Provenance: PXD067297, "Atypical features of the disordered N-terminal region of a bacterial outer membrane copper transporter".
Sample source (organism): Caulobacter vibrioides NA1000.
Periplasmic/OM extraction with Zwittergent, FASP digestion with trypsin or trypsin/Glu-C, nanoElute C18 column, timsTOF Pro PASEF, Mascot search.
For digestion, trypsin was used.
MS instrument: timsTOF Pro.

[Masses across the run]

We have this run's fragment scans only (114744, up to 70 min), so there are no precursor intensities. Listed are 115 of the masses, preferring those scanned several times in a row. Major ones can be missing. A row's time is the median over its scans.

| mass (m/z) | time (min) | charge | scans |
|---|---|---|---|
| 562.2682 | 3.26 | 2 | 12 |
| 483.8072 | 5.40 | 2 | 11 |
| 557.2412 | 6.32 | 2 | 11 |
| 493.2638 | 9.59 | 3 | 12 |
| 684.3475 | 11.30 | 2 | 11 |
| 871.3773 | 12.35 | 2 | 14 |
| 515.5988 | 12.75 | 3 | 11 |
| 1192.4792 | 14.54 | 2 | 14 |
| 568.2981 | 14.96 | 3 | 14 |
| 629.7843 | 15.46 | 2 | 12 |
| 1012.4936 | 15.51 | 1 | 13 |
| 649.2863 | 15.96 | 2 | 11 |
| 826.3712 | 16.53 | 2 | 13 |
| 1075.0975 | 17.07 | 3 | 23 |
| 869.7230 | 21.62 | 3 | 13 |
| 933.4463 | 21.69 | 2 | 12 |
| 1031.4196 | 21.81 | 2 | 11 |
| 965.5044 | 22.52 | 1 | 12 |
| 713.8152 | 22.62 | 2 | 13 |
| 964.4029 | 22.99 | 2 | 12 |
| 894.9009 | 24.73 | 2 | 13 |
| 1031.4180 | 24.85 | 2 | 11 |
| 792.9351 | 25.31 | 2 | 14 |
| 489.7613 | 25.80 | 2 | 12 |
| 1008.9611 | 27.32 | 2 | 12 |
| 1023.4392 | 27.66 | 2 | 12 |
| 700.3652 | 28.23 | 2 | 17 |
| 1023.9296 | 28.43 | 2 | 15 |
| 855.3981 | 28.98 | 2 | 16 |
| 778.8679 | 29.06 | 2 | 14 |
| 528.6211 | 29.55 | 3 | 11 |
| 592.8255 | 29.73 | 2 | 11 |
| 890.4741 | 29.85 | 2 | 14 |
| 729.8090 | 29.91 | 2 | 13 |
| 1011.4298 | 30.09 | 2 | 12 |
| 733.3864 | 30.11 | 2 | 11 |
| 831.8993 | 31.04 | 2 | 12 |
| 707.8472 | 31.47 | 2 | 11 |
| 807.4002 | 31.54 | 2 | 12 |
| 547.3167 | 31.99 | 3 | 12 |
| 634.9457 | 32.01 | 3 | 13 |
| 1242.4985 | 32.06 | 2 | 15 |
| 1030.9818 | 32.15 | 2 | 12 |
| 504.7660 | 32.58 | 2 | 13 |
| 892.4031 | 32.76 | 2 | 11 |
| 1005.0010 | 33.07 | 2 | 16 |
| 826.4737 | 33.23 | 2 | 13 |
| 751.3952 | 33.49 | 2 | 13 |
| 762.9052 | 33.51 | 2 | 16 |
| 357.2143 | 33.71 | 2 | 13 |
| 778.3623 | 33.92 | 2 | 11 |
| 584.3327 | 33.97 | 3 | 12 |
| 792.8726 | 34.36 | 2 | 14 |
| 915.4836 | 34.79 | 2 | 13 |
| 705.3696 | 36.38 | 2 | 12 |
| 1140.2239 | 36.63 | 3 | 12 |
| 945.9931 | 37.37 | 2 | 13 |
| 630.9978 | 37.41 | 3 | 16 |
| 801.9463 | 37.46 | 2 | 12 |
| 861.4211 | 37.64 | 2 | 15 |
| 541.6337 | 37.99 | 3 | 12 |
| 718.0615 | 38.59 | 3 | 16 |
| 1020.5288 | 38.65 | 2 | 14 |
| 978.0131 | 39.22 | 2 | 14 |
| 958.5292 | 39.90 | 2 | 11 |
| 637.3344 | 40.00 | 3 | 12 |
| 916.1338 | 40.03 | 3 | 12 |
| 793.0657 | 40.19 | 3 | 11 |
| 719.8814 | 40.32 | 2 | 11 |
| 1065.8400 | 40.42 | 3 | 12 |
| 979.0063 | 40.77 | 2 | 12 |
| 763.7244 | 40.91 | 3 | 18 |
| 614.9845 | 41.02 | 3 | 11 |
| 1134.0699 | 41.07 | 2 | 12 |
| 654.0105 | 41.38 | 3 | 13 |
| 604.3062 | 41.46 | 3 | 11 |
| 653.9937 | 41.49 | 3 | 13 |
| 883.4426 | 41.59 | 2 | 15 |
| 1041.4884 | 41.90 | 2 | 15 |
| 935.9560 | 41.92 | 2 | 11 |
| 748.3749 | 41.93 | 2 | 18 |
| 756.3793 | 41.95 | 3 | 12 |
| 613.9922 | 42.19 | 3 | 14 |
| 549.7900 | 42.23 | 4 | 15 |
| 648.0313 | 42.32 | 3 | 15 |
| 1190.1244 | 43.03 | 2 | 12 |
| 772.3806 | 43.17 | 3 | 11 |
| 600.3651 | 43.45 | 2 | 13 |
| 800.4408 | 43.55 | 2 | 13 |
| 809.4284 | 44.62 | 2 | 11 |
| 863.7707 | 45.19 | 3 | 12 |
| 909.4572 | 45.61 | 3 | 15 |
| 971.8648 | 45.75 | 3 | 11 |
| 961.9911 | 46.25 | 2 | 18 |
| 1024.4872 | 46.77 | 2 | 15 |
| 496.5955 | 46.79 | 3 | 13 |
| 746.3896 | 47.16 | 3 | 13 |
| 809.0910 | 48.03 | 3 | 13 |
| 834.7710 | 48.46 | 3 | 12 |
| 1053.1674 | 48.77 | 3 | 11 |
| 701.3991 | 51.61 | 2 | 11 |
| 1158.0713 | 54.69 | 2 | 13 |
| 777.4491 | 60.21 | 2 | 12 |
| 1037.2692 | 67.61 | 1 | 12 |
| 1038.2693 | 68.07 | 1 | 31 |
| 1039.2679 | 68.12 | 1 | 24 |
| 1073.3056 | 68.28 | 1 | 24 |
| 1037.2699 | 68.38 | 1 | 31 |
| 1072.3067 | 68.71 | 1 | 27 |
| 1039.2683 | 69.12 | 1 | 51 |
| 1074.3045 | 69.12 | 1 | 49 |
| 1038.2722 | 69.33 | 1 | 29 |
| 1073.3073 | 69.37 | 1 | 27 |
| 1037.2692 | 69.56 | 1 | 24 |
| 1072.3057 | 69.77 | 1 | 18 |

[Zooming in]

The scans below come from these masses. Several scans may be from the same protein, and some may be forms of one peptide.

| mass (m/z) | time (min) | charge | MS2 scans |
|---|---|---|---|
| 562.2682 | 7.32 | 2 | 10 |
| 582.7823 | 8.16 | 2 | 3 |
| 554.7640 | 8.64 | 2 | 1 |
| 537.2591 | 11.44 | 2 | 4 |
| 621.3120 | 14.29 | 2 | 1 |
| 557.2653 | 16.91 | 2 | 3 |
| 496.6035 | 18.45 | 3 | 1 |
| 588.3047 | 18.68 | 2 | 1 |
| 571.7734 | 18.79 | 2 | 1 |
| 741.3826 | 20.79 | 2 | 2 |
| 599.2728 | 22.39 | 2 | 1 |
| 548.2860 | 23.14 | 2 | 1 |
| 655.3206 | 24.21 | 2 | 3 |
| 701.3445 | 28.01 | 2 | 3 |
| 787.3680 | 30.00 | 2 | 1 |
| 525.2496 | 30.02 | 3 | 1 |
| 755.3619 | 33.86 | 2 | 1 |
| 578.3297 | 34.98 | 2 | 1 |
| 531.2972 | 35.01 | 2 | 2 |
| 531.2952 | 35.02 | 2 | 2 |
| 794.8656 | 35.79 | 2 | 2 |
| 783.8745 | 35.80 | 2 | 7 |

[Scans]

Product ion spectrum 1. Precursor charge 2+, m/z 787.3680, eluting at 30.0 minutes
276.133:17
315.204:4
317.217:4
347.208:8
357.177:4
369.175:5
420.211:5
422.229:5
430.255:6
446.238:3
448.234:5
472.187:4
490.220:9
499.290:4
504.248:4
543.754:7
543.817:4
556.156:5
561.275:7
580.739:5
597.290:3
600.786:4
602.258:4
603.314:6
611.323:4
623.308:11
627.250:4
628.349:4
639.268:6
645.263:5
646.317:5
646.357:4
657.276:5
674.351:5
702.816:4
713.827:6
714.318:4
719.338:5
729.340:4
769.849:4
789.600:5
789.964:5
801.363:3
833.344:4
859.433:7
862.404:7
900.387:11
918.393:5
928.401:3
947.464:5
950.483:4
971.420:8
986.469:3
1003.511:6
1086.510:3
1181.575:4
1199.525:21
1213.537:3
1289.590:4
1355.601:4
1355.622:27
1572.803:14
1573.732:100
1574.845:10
Assignments: [(276.133, "b(3)"), (315.204, "y(3)"), (446.238, "y(4)"), (490.220, "b(5)"), (561.275, "y(5)"), (603.314, "b(6)"), (646.357, "a(7)"), (674.351, "b(7)"), (713.827, "y(14)^2"), (714.318, "b(14)^2"), (900.387, "y(8)"), (971.420, "y(9)"), (1199.525, "y(11)"), (1355.622, "y(13)"), (1573.732, "precursor")]
Top candidate: FAGVDLASDHDMPAK (99%)
Source protein: Phosphohydrolase, MutT/nudix family protein (CCNA_02354, A0A0H3CBV5)

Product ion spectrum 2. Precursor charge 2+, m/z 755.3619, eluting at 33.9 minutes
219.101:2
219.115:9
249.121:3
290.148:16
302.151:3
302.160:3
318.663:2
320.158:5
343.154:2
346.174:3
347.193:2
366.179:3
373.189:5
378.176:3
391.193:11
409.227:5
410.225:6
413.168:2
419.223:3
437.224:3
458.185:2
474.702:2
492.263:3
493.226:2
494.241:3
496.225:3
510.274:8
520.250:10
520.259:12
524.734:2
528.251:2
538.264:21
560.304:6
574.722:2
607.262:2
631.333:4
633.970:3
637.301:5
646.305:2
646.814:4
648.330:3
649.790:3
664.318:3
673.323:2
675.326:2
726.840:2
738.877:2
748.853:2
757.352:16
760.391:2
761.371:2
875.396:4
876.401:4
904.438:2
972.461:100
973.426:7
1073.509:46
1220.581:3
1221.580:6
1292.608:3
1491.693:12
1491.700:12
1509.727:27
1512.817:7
Assignments: [(219.115, "b(2)"), (249.121, "int FT"), (290.148, "b(3)"), (302.151, "int AFT-18"), (320.158, "int AFT"), (346.174, "int FTP"), (347.193, "y(3)"), (413.168, "int PDEA"), (437.224, "b(4)"), (520.259, "b(5)-18"), (528.251, "y(11)-18^2"), (538.264, "b(5)"), (560.304, "y(6)"), (631.333, "y(7)"), (637.301, "y(13)-18^2"), (646.305, "y(13)^2"), (673.323, "y(14)-17^2"), (760.391, "y(8)"), (875.396, "y(9)"), (876.401, "y(9) 13C"), (972.461, "y(10)"), (1073.509, "y(11)"), (1220.581, "y(12)"), (1509.727, "precursor")]
Top candidate: FAAFTPDEAAAAAEK (99%)
Source protein: Succinate--CoA ligase [ADP-forming] subunit beta (sucC, B8GYZ1)

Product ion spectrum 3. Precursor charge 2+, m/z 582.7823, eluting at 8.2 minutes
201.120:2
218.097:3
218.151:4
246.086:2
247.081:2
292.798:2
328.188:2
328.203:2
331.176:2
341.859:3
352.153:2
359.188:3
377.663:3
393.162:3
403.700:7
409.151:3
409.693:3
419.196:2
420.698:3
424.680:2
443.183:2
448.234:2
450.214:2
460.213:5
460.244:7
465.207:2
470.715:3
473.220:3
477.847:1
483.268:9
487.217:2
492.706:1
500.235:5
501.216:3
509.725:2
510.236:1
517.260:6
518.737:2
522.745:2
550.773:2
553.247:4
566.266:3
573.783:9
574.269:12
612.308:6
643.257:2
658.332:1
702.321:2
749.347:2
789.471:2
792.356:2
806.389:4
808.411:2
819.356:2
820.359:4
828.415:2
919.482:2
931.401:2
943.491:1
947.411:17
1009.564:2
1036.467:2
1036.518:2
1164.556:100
Assignments: [(201.120, "y(2)-17"), (218.097, "a(2)"), (218.151, "y(2)"), (246.086, "b(2)"), (331.176, "a(3)"), (403.700, "y(6)^2"), (460.244, "y(7)^2"), (465.207, "b(7)-18^2"), (483.268, "y(4)"), (501.216, "b(8)-17^2"), (509.725, "b(8)^2"), (517.260, "y(8)^2"), (553.247, "b(4)"), (573.783, "precursor-18^2"), (574.269, "precursor-17^2"), (612.308, "y(5)"), (806.389, "y(6)"), (819.356, "b(6)"), (919.482, "y(7)"), (947.411, "b(7)"), (1164.556, "precursor")]
Top candidate: MNIH(cam)EHQAK (90%)
Source protein: Succinate--CoA ligase [ADP-forming] subunit beta (sucC, B8GYZ1)

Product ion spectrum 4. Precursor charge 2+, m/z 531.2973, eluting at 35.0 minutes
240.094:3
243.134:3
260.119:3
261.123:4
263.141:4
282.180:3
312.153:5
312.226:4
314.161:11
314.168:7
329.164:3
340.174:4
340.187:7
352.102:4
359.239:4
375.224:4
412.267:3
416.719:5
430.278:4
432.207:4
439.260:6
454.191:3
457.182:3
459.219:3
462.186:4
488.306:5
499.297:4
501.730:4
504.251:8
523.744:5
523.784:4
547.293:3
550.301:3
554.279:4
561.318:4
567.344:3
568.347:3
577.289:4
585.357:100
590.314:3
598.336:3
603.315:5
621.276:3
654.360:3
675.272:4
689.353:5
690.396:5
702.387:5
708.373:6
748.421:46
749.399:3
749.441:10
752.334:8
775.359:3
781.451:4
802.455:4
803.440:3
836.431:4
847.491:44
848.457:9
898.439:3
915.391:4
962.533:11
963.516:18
Assignments: [(243.134, "int LE"), (261.123, "int YP"), (314.168, "b(3)"), (340.187, "int PLE"), (375.224, "y(3)"), (459.219, "b(4)-18"), (488.306, "y(4)"), (567.344, "y(5)-18"), (585.357, "y(5)"), (748.421, "y(6)"), (847.491, "y(7)")]
Top candidate: VDVYPLEVK (99%)
Source protein: Phosphohydrolase, MutT/nudix family protein (CCNA_02354, A0A0H3CBV5)

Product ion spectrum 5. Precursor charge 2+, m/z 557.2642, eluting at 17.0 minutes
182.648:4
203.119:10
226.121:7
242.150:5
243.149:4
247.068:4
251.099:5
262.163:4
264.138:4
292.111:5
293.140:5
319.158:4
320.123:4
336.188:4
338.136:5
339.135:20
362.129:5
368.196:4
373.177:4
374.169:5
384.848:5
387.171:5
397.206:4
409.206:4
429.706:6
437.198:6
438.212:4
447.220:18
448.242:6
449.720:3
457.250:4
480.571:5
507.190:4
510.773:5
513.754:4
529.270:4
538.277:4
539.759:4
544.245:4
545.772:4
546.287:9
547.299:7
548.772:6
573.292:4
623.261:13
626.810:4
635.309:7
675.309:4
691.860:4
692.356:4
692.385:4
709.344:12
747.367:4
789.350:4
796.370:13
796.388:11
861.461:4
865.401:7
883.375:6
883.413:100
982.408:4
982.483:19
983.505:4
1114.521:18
Assignments: [(203.119, "a(2)"), (320.123, "int SSY-18"), (338.136, "int SSY"), (387.171, "b(4)-18"), (447.220, "y(4)"), (546.287, "y(5)"), (709.344, "y(6)"), (796.388, "y(7)"), (865.401, "y(8)-18"), (883.413, "y(8)"), (982.483, "y(9)")]
Top candidate: MVSSYVGENK (99%)
Source protein: Succinyl-CoA:3-ketoacid-coenzyme A transferase subunit A (CCNA_00206, A0A0H3C5D7)

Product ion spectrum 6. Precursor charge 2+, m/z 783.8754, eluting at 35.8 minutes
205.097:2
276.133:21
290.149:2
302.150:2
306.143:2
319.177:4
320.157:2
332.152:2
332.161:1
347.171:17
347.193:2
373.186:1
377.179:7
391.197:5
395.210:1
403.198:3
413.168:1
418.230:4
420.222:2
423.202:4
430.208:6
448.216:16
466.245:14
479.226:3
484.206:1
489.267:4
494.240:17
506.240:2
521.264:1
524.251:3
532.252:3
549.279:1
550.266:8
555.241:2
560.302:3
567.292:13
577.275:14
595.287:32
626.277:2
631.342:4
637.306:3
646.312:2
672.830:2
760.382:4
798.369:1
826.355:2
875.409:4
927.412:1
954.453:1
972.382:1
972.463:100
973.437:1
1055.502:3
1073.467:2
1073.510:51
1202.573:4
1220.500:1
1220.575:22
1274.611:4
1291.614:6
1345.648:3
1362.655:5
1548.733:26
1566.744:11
Compared with scan 2, this peptide measures about 57.03 Da heavier. The peaks in common include scan 2's y(3), y(6), y(7), y(8), y(9), y(10), y(11) and y(13)^2. Moved by the same mass: that scan's b(3) to 347.171 (b(4) here), b(4) to 494.240 (b(5) here), b(5) to 595.287 (b(6) here).
Assignments: [(205.097, "b(2)"), (276.133, "b(3)"), (290.149, "int FAA"), (319.177, "a(4)"), (347.171, "b(4)"), (347.193, "y(3)"), (391.197, "int AAFT"), (413.168, "int PDEA"), (418.230, "y(4)"), (466.245, "a(5)"), (484.206, "int PDEAA"), (489.267, "y(5)"), (494.240, "b(5)"), (555.241, "int PDEAAA"), (560.302, "y(6)"), (567.292, "a(6)"), (577.275, "b(6)-18"), (595.287, "b(6)"), (631.342, "y(7)"), (637.306, "y(13)-18^2"), (646.312, "y(13)^2"), (672.830, "y(14)-18^2"), (760.382, "y(8)"), (875.409, "y(9)"), (954.453, "y(10)-18"), (972.463, "y(10)"), (1055.502, "y(11)-18"), (1073.510, "y(11)"), (1202.573, "y(12)-18"), (1362.655, "y(14)"), (1566.744, "precursor")]
Top candidate: GFAAFTPDEAAAAAEK (99%)
Source protein: Succinate--CoA ligase [ADP-forming] subunit beta (sucC, B8GYZ1)

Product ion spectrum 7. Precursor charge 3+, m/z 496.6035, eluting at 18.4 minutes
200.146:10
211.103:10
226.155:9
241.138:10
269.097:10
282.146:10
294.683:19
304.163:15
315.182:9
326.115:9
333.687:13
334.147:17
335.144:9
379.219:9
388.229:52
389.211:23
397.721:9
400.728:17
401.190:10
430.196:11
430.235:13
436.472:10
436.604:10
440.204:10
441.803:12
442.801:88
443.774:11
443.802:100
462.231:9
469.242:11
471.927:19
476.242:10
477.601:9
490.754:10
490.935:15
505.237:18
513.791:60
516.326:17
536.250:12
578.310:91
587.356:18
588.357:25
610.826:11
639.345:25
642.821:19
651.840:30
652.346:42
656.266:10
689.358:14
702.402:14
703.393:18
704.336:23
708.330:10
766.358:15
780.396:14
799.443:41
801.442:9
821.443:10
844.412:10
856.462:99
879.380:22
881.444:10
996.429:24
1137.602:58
Assignments: [(315.182, "b(3)-18"), (388.229, "y(4)"), (462.231, "b(4)"), (469.242, "int PDAKG"), (490.935, "precursor-17^3"), (513.791, "y(11)^2"), (516.326, "y(5)"), (578.310, "y(12)^2"), (587.356, "y(6)"), (651.840, "y(13)^2"), (652.346, "y(13)^2 13C"), (689.358, "b(7)"), (702.402, "y(7)"), (799.443, "y(8)"), (856.462, "y(9)"), (1137.602, "y(12)-18")]
Top candidate: GKFEGLGPDAKGGVR (99%)
Source protein: Succinate--CoA ligase [ADP-forming] subunit beta (sucC, B8GYZ1)

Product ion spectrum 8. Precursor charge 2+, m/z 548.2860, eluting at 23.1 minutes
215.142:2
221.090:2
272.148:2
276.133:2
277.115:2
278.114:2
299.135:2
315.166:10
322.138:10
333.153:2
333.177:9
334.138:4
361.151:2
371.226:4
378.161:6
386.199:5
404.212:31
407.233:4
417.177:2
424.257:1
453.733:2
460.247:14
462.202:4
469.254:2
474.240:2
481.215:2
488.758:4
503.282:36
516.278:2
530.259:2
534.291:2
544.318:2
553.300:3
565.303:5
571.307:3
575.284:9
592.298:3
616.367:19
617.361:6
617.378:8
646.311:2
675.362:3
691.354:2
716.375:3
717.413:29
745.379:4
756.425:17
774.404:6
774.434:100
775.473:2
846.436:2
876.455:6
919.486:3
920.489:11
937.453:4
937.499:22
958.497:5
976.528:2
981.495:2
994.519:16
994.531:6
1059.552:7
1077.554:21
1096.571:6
Assignments: [(221.090, "int GY"), (278.114, "int GYG"), (315.166, "y(3)-18"), (322.138, "b(3)"), (333.177, "y(3)"), (361.151, "b(4)-18"), (371.226, "int GTLV"), (386.199, "y(4)-18"), (404.212, "y(4)"), (460.247, "y(9)-18^2"), (462.202, "b(5)-18"), (469.254, "y(9)^2"), (488.758, "y(10)-18^2"), (503.282, "y(5)"), (575.284, "b(6)-18"), (616.367, "y(6)"), (717.413, "y(7)"), (756.425, "y(8)-18"), (774.434, "y(8)"), (919.486, "y(9)-18"), (937.499, "y(9)"), (994.519, "y(10)")]
Top candidate: TGYGTLVAEGK (99%)
Source protein: Succinyl-CoA:3-ketoacid-coenzyme A transferase subunit A (CCNA_00206, A0A0H3C5D7)

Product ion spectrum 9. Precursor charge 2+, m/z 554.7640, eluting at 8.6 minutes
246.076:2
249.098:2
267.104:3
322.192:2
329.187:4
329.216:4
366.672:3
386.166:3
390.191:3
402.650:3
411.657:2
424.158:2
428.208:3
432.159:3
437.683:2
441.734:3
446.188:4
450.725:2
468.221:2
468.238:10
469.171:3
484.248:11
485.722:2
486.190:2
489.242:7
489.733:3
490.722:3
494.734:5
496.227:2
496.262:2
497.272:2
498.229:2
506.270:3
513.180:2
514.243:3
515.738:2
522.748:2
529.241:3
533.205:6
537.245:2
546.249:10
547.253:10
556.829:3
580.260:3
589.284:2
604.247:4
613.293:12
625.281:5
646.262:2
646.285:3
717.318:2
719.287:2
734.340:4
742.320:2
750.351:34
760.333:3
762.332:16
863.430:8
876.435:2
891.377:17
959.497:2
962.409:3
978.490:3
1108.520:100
Compared with scan 3, the neutral mass is about 56.04 Da lighter. Moved by the same mass, divided by the ion's charge: scan 3's b(7) to 891.377, y(6) to 750.351, y(7) to 863.430, y(8)^2 to 489.242.
Assignments: [(366.672, "y(6)-18^2"), (437.683, "b(7)-17^2"), (446.188, "b(7)^2"), (468.238, "a(4)"), (484.248, "y(4)"), (489.242, "y(8)^2"), (496.227, "b(4)"), (533.205, "int HEHQ(deam)"), (546.249, "precursor-17^2"), (613.293, "y(5)"), (625.281, "b(5)"), (734.340, "a(6)"), (750.351, "y(6)"), (762.332, "b(6)"), (863.430, "y(7)"), (891.377, "b(7)"), (962.409, "b(8)"), (1108.520, "precursor")]
Top candidate: MNIHEHQ(deam)AK (99%)
Source protein: Succinate--CoA ligase [ADP-forming] subunit beta (sucC, B8GYZ1)

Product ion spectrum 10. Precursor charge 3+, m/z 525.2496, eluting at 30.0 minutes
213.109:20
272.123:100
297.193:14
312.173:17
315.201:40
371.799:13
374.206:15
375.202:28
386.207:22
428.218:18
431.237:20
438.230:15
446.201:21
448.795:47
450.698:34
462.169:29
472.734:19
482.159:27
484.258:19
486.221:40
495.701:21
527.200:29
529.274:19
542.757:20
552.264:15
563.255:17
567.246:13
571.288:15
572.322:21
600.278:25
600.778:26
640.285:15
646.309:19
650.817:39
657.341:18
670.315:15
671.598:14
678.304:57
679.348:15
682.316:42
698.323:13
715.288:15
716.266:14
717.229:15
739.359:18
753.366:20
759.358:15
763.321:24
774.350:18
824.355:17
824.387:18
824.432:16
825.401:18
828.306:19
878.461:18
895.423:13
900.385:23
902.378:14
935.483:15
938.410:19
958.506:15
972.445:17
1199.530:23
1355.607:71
Same neutral mass as scan 1, at another charge and at about the same time. The peaks in common include scan 1's y(3), y(8), y(11) and y(13).
Assignments: [(272.123, "int GVD"), (297.193, "y(3)-18"), (315.201, "y(3)"), (375.202, "b(4)"), (450.698, "y(8)^2"), (486.221, "y(9)^2"), (542.757, "y(10)^2"), (600.278, "y(11)^2"), (600.778, "y(11)^2 13C"), (678.304, "y(13)^2"), (698.323, "y(6)"), (900.385, "y(8)"), (1199.530, "y(11)"), (1355.607, "y(13)")]
Top candidate: FAGVDLASDHDMPAK (99%)
Source protein: Phosphohydrolase, MutT/nudix family protein (CCNA_02354, A0A0H3CBV5)

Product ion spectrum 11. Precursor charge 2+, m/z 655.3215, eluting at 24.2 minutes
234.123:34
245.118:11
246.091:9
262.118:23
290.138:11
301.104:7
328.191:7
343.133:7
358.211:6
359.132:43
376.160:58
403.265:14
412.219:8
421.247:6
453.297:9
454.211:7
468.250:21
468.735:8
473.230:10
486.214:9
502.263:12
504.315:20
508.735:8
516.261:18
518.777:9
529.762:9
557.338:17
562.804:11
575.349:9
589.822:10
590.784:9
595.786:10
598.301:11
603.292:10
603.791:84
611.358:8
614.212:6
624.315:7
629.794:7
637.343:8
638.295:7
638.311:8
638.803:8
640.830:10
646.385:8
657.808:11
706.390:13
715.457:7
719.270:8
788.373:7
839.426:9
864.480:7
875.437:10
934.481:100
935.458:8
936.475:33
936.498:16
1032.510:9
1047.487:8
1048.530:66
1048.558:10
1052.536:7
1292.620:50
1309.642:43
Assignments: [(234.123, "a(2)"), (262.118, "b(2)"), (358.211, "int TAGK"), (359.132, "b(3)-17"), (376.160, "b(3)"), (403.265, "y(4)"), (504.315, "y(5)"), (557.338, "y(6)-18"), (575.349, "y(6)"), (598.301, "y(11)^2"), (706.390, "y(7)"), (934.481, "y(9)"), (1048.530, "y(10)"), (1309.642, "precursor")]
Top candidate: NFNPMMATAGKK (99%)
Source protein: Succinyl-CoA:3-ketoacid-coenzyme A transferase subunit A (CCNA_00206, A0A0H3C5D7)

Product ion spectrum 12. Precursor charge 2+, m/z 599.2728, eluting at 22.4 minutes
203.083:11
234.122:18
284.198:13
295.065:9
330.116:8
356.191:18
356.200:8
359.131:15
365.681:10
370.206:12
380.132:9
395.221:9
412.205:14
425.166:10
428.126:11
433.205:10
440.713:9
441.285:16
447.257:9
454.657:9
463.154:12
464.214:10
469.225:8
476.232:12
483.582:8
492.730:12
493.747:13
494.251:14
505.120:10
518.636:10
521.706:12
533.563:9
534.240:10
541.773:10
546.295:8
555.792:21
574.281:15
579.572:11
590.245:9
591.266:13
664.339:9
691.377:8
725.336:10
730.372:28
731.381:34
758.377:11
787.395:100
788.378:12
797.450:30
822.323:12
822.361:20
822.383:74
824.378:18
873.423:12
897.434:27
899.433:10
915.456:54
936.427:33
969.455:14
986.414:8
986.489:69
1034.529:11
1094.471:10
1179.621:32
Assignments: [(234.122, "a(2)"), (359.131, "b(3)-17"), (447.257, "y(5)"), (725.336, "y(7)"), (822.323, "b(7)"), (822.383, "y(8)"), (936.427, "y(9)")]
Top candidate: NFNPMM(ox)ATAGK (55%); or NFNPM(ox)MATAGK (45%)
Same sequence; the site is what is uncertain.
Source protein: Succinyl-CoA:3-ketoacid-coenzyme A transferase subunit A (CCNA_00206, A0A0H3C5D7)
Probable co-eluting peptide: VLAQGPSIEER, charge 2, m/z 599.82; its peaks: b(3) 284.198, y(3) 433.205, y(6) 730.372, y(7) 787.395, y(8) 915.456, y(9) 986.489

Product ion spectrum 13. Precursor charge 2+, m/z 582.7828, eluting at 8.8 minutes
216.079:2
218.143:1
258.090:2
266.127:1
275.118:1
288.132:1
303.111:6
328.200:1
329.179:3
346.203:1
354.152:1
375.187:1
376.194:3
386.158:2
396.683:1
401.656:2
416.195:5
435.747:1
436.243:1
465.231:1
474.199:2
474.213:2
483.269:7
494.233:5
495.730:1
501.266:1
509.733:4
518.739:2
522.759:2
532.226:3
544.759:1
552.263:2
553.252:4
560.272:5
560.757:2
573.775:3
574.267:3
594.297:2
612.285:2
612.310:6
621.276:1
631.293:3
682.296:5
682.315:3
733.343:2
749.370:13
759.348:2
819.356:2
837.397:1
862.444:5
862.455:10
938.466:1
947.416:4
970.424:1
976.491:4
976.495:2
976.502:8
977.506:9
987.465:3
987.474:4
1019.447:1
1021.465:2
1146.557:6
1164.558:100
The same precursor as scan 3. A modification may sit on another residue here, which would move the fragments between the two sites. Shared peaks include that scan's b(4), b(6), b(7), b(8)^2, y(4) and y(5).
Assignments: [(275.118, "a(2)"), (303.111, "b(2)"), (328.200, "y(3)-18"), (329.179, "y(3)-17"), (346.203, "y(3)"), (375.187, "y(6)^2"), (416.195, "b(3)"), (474.213, "b(7)^2"), (483.269, "y(4)"), (494.233, "int NIHE"), (509.733, "b(8)^2"), (532.226, "int HEHQ"), (553.252, "b(4)"), (573.775, "precursor-18^2"), (574.267, "precursor-17^2"), (594.297, "y(5)-18"), (612.310, "y(5)"), (682.296, "b(5)"), (749.370, "y(6)"), (819.356, "b(6)"), (862.455, "y(7)"), (947.416, "b(7)"), (976.495, "y(8)"), (1164.558, "precursor")]
Top candidate: (cam)-MNIHEHQAK (85%); or M(cam)NIHEHQAK (5%)
Same sequence; the site is what is uncertain.
Source protein: Succinate--CoA ligase [ADP-forming] subunit beta (sucC, B8GYZ1)

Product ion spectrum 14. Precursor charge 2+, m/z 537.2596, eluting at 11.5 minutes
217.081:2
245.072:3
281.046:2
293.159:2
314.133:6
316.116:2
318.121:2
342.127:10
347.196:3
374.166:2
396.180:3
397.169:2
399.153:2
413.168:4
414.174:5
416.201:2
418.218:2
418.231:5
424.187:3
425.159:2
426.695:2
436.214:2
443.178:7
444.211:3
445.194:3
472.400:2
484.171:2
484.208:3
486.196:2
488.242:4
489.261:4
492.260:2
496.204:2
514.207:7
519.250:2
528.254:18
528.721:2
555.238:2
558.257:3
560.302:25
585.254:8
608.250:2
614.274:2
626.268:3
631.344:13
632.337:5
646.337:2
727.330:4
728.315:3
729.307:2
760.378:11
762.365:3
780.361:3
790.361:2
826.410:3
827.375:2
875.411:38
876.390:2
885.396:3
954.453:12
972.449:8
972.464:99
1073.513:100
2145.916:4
Relative to scan 2, the neutral mass is about 436.20 Da lighter. Shared peaks include scan 2's y(3), y(6), y(7), y(8), y(9) and y(10).
Assignments: [(314.133, "b(3)"), (316.116, "int DEA"), (342.127, "int PDE"), (347.196, "y(3)"), (413.168, "int PDEA"), (418.231, "y(4)"), (425.159, "b(4)-18"), (443.178, "b(4)"), (484.208, "int PDEAA"), (489.261, "y(5)"), (496.204, "b(5)-18"), (514.207, "b(5)"), (528.254, "precursor-18^2"), (555.238, "int PDEAAA"), (560.302, "y(6)"), (585.254, "b(6)"), (631.344, "y(7)"), (727.330, "b(8)"), (760.378, "y(8)"), (780.361, "b(9)-18"), (875.411, "y(9)"), (954.453, "y(10)-18"), (972.464, "y(10)"), (1073.513, "precursor")]
Top candidate: TPDEAAAAAEK (99%)
Source protein: Succinate--CoA ligase [ADP-forming] subunit beta (sucC, B8GYZ1)

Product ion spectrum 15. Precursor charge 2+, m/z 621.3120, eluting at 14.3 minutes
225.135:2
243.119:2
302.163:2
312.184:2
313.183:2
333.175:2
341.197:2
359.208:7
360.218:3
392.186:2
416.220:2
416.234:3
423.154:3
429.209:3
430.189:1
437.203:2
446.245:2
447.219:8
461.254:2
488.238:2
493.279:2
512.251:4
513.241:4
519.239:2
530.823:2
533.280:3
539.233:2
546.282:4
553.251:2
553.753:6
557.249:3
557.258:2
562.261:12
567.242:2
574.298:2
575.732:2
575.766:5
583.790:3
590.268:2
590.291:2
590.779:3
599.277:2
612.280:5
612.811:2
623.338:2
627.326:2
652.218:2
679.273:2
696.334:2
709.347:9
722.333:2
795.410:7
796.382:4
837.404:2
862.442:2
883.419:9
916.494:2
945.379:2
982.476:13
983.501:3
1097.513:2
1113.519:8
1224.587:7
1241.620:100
Relative to scan 5, this peptide measures about 128.10 Da heavier. Shared peaks include that scan's y(4), y(5), y(6), y(7), y(8) and y(9).
Assignments: [(243.119, "b(2)-17"), (341.197, "b(3)-18"), (359.208, "b(3)"), (429.209, "b(4)-17"), (430.189, "y(4)-17"), (437.203, "int VSSY"), (446.245, "b(4)"), (447.219, "y(4)"), (533.280, "b(5)"), (546.282, "y(5)"), (557.258, "y(10)^2"), (612.811, "precursor-17^2"), (696.334, "b(6)"), (709.347, "y(6)"), (795.410, "b(7)"), (796.382, "y(7)"), (883.419, "y(8)"), (982.476, "y(9)"), (1113.519, "y(10)"), (1241.620, "precursor")]
Top candidate: KMVSSYVGENK (99%)
Source protein: Succinyl-CoA:3-ketoacid-coenzyme A transferase subunit A (CCNA_00206, A0A0H3C5D7)

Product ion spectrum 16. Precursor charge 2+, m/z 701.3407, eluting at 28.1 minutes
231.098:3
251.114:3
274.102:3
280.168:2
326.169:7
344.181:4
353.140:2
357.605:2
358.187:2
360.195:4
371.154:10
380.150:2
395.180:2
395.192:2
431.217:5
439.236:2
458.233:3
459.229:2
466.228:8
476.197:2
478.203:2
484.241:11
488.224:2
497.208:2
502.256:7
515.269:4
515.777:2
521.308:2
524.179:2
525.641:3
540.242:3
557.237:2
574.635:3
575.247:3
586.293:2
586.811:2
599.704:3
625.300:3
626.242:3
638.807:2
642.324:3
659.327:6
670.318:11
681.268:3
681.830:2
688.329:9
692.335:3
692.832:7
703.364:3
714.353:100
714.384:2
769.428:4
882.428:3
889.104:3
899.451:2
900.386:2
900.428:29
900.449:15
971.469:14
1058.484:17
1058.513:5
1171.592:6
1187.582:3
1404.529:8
Assignments: [(231.098, "b(2)"), (326.169, "b(3)-18"), (344.181, "b(3)"), (360.195, "y(3)"), (431.217, "b(4)"), (484.241, "b(5)-18"), (502.256, "b(5)"), (540.242, "int PEQGQ"), (586.293, "y(10)^2"), (670.318, "b(6)-18"), (688.329, "b(6)"), (692.335, "precursor-18^2"), (692.832, "precursor-17^2"), (714.353, "y(6)"), (882.428, "y(7)-18"), (900.428, "y(7)"), (971.469, "y(8)"), (1058.513, "y(9)"), (1171.592, "y(10)")]
Top candidate: ETLSAWPEQGQR (99%)
Source protein: Phosphohydrolase, MutT/nudix family protein (CCNA_02354, A0A0H3CBV5)

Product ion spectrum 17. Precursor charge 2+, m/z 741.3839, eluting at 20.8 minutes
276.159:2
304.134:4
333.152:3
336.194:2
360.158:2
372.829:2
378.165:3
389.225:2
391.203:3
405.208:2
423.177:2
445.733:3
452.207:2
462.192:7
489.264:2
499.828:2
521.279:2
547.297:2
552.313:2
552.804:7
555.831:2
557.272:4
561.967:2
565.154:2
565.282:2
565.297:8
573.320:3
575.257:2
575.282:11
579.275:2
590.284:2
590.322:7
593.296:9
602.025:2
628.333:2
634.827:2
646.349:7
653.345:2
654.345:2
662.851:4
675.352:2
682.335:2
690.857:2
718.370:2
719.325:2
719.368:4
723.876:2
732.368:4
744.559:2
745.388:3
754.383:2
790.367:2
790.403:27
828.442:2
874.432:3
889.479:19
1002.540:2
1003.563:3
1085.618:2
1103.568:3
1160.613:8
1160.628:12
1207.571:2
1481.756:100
Against scan 8, this peptide measures about 386.20 Da heavier. Moved by the same mass: that scan's y(3) to 719.368 (y(6) here), y(4) to 790.403 (y(7) here), y(5) to 889.479 (y(8) here), y(6) to 1002.540 (y(9) here), y(8) to 1160.628 (y(11) here).
Assignments: [(304.134, "b(3)-18"), (405.208, "y(3)"), (462.192, "b(5)-18"), (552.313, "y(10)^2"), (565.297, "a(6)"), (575.282, "b(6)-18"), (590.322, "y(5)"), (593.296, "b(6)"), (653.345, "y(12)-18^2"), (682.335, "y(13)-17^2"), (690.857, "y(13)^2"), (719.368, "y(6)"), (732.368, "precursor-18^2"), (745.388, "b(8)-18"), (790.403, "y(7)"), (874.432, "b(9)-18"), (889.479, "y(8)"), (1002.540, "y(9)"), (1160.628, "y(11)"), (1481.756, "precursor")]
Top candidate: TGYGTLVAEGKETR (99%)
Source protein: Succinyl-CoA:3-ketoacid-coenzyme A transferase subunit A (CCNA_00206, A0A0H3C5D7)

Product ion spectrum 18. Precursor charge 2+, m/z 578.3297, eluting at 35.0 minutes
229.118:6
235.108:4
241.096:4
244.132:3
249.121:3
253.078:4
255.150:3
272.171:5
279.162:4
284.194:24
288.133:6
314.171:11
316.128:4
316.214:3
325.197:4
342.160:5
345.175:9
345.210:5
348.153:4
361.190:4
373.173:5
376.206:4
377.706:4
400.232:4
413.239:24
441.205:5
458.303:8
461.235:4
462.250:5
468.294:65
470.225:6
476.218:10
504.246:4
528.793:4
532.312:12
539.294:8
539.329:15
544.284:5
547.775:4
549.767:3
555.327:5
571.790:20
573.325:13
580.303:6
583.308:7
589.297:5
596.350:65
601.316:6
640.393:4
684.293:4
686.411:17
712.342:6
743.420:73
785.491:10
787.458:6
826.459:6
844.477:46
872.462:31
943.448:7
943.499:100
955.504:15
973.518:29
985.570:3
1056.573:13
Assignments: [(272.171, "y(2)"), (284.194, "b(3)"), (314.171, "int LAE"), (348.153, "int AEF"), (413.239, "b(4)"), (461.235, "int LAEF"), (468.294, "y(4)"), (528.793, "y(10)^2"), (539.329, "y(5)"), (596.350, "y(6)"), (743.420, "y(7)"), (872.462, "y(8)"), (943.499, "y(9)"), (1056.573, "y(10)")]
Top candidate: VLAEFGAPVPR (99%)
Source protein: Succinate--CoA ligase [ADP-forming] subunit beta (sucC, B8GYZ1)

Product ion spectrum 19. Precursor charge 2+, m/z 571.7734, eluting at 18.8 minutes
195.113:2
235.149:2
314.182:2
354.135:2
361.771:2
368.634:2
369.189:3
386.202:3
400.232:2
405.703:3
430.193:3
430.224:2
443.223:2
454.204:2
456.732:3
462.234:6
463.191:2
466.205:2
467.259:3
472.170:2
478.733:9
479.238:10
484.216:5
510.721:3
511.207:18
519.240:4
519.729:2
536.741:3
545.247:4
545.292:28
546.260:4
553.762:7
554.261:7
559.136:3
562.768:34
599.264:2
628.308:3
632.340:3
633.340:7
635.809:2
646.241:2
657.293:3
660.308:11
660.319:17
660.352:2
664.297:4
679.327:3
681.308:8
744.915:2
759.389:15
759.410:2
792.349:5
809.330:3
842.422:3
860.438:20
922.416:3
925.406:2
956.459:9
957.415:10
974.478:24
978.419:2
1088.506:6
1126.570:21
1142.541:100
Assignments: [(454.204, "b(9)-18^2"), (462.234, "b(4)"), (511.207, "y(5)"), (562.768, "precursor-18^2"), (632.340, "b(6)"), (664.297, "y(7)-17"), (681.308, "y(7)"), (792.349, "y(8)-18"), (925.406, "b(9)"), (957.415, "y(9)"), (978.419, "b(10)-18"), (1142.541, "precursor")]
Top candidate: GKFEGLGPDAK with an aluminium ion in place of three protons (+23.958 Da) (unlocalised) (40%)
Source protein: Succinate--CoA ligase [ADP-forming] subunit beta (sucC, B8GYZ1), if the peptide is right

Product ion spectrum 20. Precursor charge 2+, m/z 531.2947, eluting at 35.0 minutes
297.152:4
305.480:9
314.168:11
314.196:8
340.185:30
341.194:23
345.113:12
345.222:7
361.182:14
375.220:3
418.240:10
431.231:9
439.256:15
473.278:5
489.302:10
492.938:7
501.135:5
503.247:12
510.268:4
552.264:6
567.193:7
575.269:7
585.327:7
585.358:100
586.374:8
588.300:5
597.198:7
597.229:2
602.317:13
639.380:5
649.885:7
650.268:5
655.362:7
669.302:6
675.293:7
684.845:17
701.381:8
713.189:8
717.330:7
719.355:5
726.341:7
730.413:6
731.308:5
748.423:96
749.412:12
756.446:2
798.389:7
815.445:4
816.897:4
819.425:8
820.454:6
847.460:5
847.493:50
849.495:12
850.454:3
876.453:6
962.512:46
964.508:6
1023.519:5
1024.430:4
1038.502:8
Same precursor as scan 4 and at about the same time. Recurring here: scan 4's b(3), y(3), y(5), y(6) and y(7).
Assignments: [(314.168, "b(3)"), (340.185, "int PLE"), (375.220, "y(3)"), (439.256, "int PLEV"), (503.247, "int YPLE"), (585.358, "y(5)"), (730.413, "y(6)-18"), (748.423, "y(6)"), (798.389, "b(7)-18"), (847.493, "y(7)"), (962.512, "y(8)")]
Top candidate: VDVYPLEVK (99%)
Source protein: Phosphohydrolase, MutT/nudix family protein (CCNA_02354, A0A0H3CBV5)

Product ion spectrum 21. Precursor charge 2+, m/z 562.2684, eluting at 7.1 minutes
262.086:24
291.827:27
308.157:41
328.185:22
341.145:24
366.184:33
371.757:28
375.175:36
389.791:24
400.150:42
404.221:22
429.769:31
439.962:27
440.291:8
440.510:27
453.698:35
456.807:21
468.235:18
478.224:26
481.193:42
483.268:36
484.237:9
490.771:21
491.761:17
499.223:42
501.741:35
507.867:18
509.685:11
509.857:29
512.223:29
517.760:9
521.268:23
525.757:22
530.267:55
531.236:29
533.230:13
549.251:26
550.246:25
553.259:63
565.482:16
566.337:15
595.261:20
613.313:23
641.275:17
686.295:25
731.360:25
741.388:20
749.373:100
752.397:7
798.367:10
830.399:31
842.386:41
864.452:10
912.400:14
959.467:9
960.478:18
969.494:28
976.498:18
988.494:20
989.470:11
Compared with scan 13, the neutral mass is about 41.03 Da lighter. Shared peaks include that scan's y(4), y(6) and y(8). Shifted by that mass, divided by the ion's charge: scan 13's b(2) to 262.086, b(3) to 375.175, b(4) to 512.223, b(5) to 641.275, b(7)^2 to 453.698.
Assignments: [(262.086, "b(2)"), (366.184, "y(6)-18^2"), (375.175, "b(3)"), (453.698, "b(7)^2"), (483.268, "y(4)"), (484.237, "a(4)"), (512.223, "b(4)"), (553.259, "precursor-18^2"), (641.275, "b(5)"), (731.360, "y(6)-18"), (749.373, "y(6)"), (959.467, "y(8)-17"), (976.498, "y(8)")]
Top candidate: M(ox)NIHEHQAK (99%)
Source protein: Succinate--CoA ligase [ADP-forming] subunit beta (sucC, B8GYZ1)

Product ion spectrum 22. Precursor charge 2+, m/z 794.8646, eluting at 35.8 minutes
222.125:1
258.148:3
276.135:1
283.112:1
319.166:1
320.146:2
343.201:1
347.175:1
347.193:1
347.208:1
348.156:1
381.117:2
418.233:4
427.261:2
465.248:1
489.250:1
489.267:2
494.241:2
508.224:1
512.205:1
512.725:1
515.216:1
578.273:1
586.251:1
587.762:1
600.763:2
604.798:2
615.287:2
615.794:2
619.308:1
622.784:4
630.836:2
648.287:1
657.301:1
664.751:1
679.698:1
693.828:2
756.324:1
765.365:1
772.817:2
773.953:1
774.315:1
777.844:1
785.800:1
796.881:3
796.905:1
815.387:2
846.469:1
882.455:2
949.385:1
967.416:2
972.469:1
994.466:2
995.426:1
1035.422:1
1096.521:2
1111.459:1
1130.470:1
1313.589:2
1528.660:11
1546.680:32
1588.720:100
Assignments: [(258.148, "y(2)-18"), (276.135, "b(3)"), (347.175, "b(4)"), (347.193, "y(3)"), (418.233, "y(4)"), (489.267, "y(5)"), (494.241, "b(5)"), (648.287, "y(13)-18^2"), (657.301, "y(13)^2"), (1313.589, "b(14)"), (1588.720, "precursor")]
Top candidate: GFAAFTPDEAAAAAEK plus a sodium ion in place of a proton (+21.982 Da), site not determined (40%)
Source protein: Succinate--CoA ligase [ADP-forming] subunit beta (sucC, B8GYZ1), if the peptide is right

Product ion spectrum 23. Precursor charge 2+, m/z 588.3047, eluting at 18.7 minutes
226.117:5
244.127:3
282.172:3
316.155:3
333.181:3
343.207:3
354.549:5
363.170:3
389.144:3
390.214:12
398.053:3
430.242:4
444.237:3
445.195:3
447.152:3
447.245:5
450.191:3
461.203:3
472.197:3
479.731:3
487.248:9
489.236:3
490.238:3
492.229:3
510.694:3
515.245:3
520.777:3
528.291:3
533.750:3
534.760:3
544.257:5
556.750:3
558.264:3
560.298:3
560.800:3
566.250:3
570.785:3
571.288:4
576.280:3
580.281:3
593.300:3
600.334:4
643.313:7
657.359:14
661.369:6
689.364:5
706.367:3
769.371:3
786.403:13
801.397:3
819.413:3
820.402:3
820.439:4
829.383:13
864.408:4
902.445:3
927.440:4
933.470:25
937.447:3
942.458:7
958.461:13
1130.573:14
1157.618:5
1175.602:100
Assignments: [(226.117, "b(2)-17"), (244.127, "y(5)^2"), (316.155, "y(3)-17"), (333.181, "y(3)"), (390.214, "b(3)"), (479.731, "b(9)^2"), (487.248, "y(5)"), (515.245, "b(10)^2"), (558.264, "b(5)-18"), (576.280, "b(5)"), (600.334, "y(6)"), (657.359, "y(7)"), (661.369, "a(6)"), (689.364, "b(6)"), (769.371, "y(8)-17"), (786.403, "y(8)"), (933.470, "y(9)"), (958.461, "b(9)"), (1175.602, "precursor")]
Top candidate: GK(cam)FEGLGPDAK (55%); or (cam)-GKFEGLGPDAK (20%)
Same sequence; the site is what is uncertain.
Source protein: Succinate--CoA ligase [ADP-forming] subunit beta (sucC, B8GYZ1), if the peptide is right

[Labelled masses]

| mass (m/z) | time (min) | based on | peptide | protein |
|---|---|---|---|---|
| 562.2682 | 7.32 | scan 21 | M(ox)NIHEHQAK | sucC |
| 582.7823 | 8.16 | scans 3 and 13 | MNIH(cam)EHQAK | sucC |
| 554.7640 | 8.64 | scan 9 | MNIHEHQ(deam)AK | sucC |
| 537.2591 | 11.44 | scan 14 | TPDEAAAAAEK | sucC |
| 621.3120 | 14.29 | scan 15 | KMVSSYVGENK | Succinyl-CoA:3-ketoacid-coenzyme A transferase subunit A (A0A0H3C5D7) |
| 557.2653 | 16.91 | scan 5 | MVSSYVGENK | Succinyl-CoA:3-ketoacid-coenzyme A transferase subunit A (A0A0H3C5D7) |
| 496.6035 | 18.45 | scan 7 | GKFEGLGPDAKGGVR | sucC |
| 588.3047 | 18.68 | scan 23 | GK(cam)FEGLGPDAK (uncertain) | sucC, if the peptide is right |
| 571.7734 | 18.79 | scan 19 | GKFEGLGPDAK, carrying an aluminium ion in place of three protons (+23.958 Da) at an undetermined site (only a guess) | sucC, if the peptide is right |
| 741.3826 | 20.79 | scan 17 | TGYGTLVAEGKETR | Succinyl-CoA:3-ketoacid-coenzyme A transferase subunit A (A0A0H3C5D7) |
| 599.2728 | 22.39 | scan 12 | NFNPMM(ox)ATAGK (site uncertain) | Succinyl-CoA:3-ketoacid-coenzyme A transferase subunit A (A0A0H3C5D7) |
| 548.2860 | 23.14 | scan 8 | TGYGTLVAEGK | Succinyl-CoA:3-ketoacid-coenzyme A transferase subunit A (A0A0H3C5D7) |
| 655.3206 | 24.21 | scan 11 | NFNPMMATAGKK | Succinyl-CoA:3-ketoacid-coenzyme A transferase subunit A (A0A0H3C5D7) |
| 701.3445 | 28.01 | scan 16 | ETLSAWPEQGQR | Phosphohydrolase, MutT/nudix family protein (A0A0H3CBV5) |
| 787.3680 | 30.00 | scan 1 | FAGVDLASDHDMPAK | Phosphohydrolase, MutT/nudix family protein (A0A0H3CBV5) |
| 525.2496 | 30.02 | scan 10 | FAGVDLASDHDMPAK | Phosphohydrolase, MutT/nudix family protein (A0A0H3CBV5) |
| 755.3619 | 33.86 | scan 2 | FAAFTPDEAAAAAEK | sucC |
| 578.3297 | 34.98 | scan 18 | VLAEFGAPVPR | sucC |
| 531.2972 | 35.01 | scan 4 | VDVYPLEVK | Phosphohydrolase, MutT/nudix family protein (A0A0H3CBV5) |
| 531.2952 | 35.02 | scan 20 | VDVYPLEVK | Phosphohydrolase, MutT/nudix family protein (A0A0H3CBV5) |
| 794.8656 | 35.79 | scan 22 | GFAAFTPDEAAAAAEK and a sodium ion in place of a proton (+21.982 Da), position not fixed by the fragments (only a guess) | sucC, if the peptide is right |
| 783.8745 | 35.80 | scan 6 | GFAAFTPDEAAAAAEK | sucC |

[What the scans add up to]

- Scans 1, 4, 10, 16 and 20: 3 peptides of Phosphohydrolase, MutT/nudix family protein (CCNA_02354, A0A0H3CBV5). These scans cover residues 102-122 and 148-162 of its 187 residues.
- Scans 2, 3, 6, 7, 9, 13, 14, 18 and 21: 6 peptides of Succinate--CoA ligase [ADP-forming] subunit beta (sucC, B8GYZ1). These scans cover residues 1-9, 11-37 and 57-71 of its 399 residues. Scans 19, 22 and 23 may belong here too.
- Scans 5, 8, 11, 12, 15 and 17: 6 peptides of Succinyl-CoA:3-ketoacid-coenzyme A transferase subunit A (CCNA_00206, A0A0H3C5D7). These scans cover residues 74-84, 123-136 and 175-186 of its 236 residues.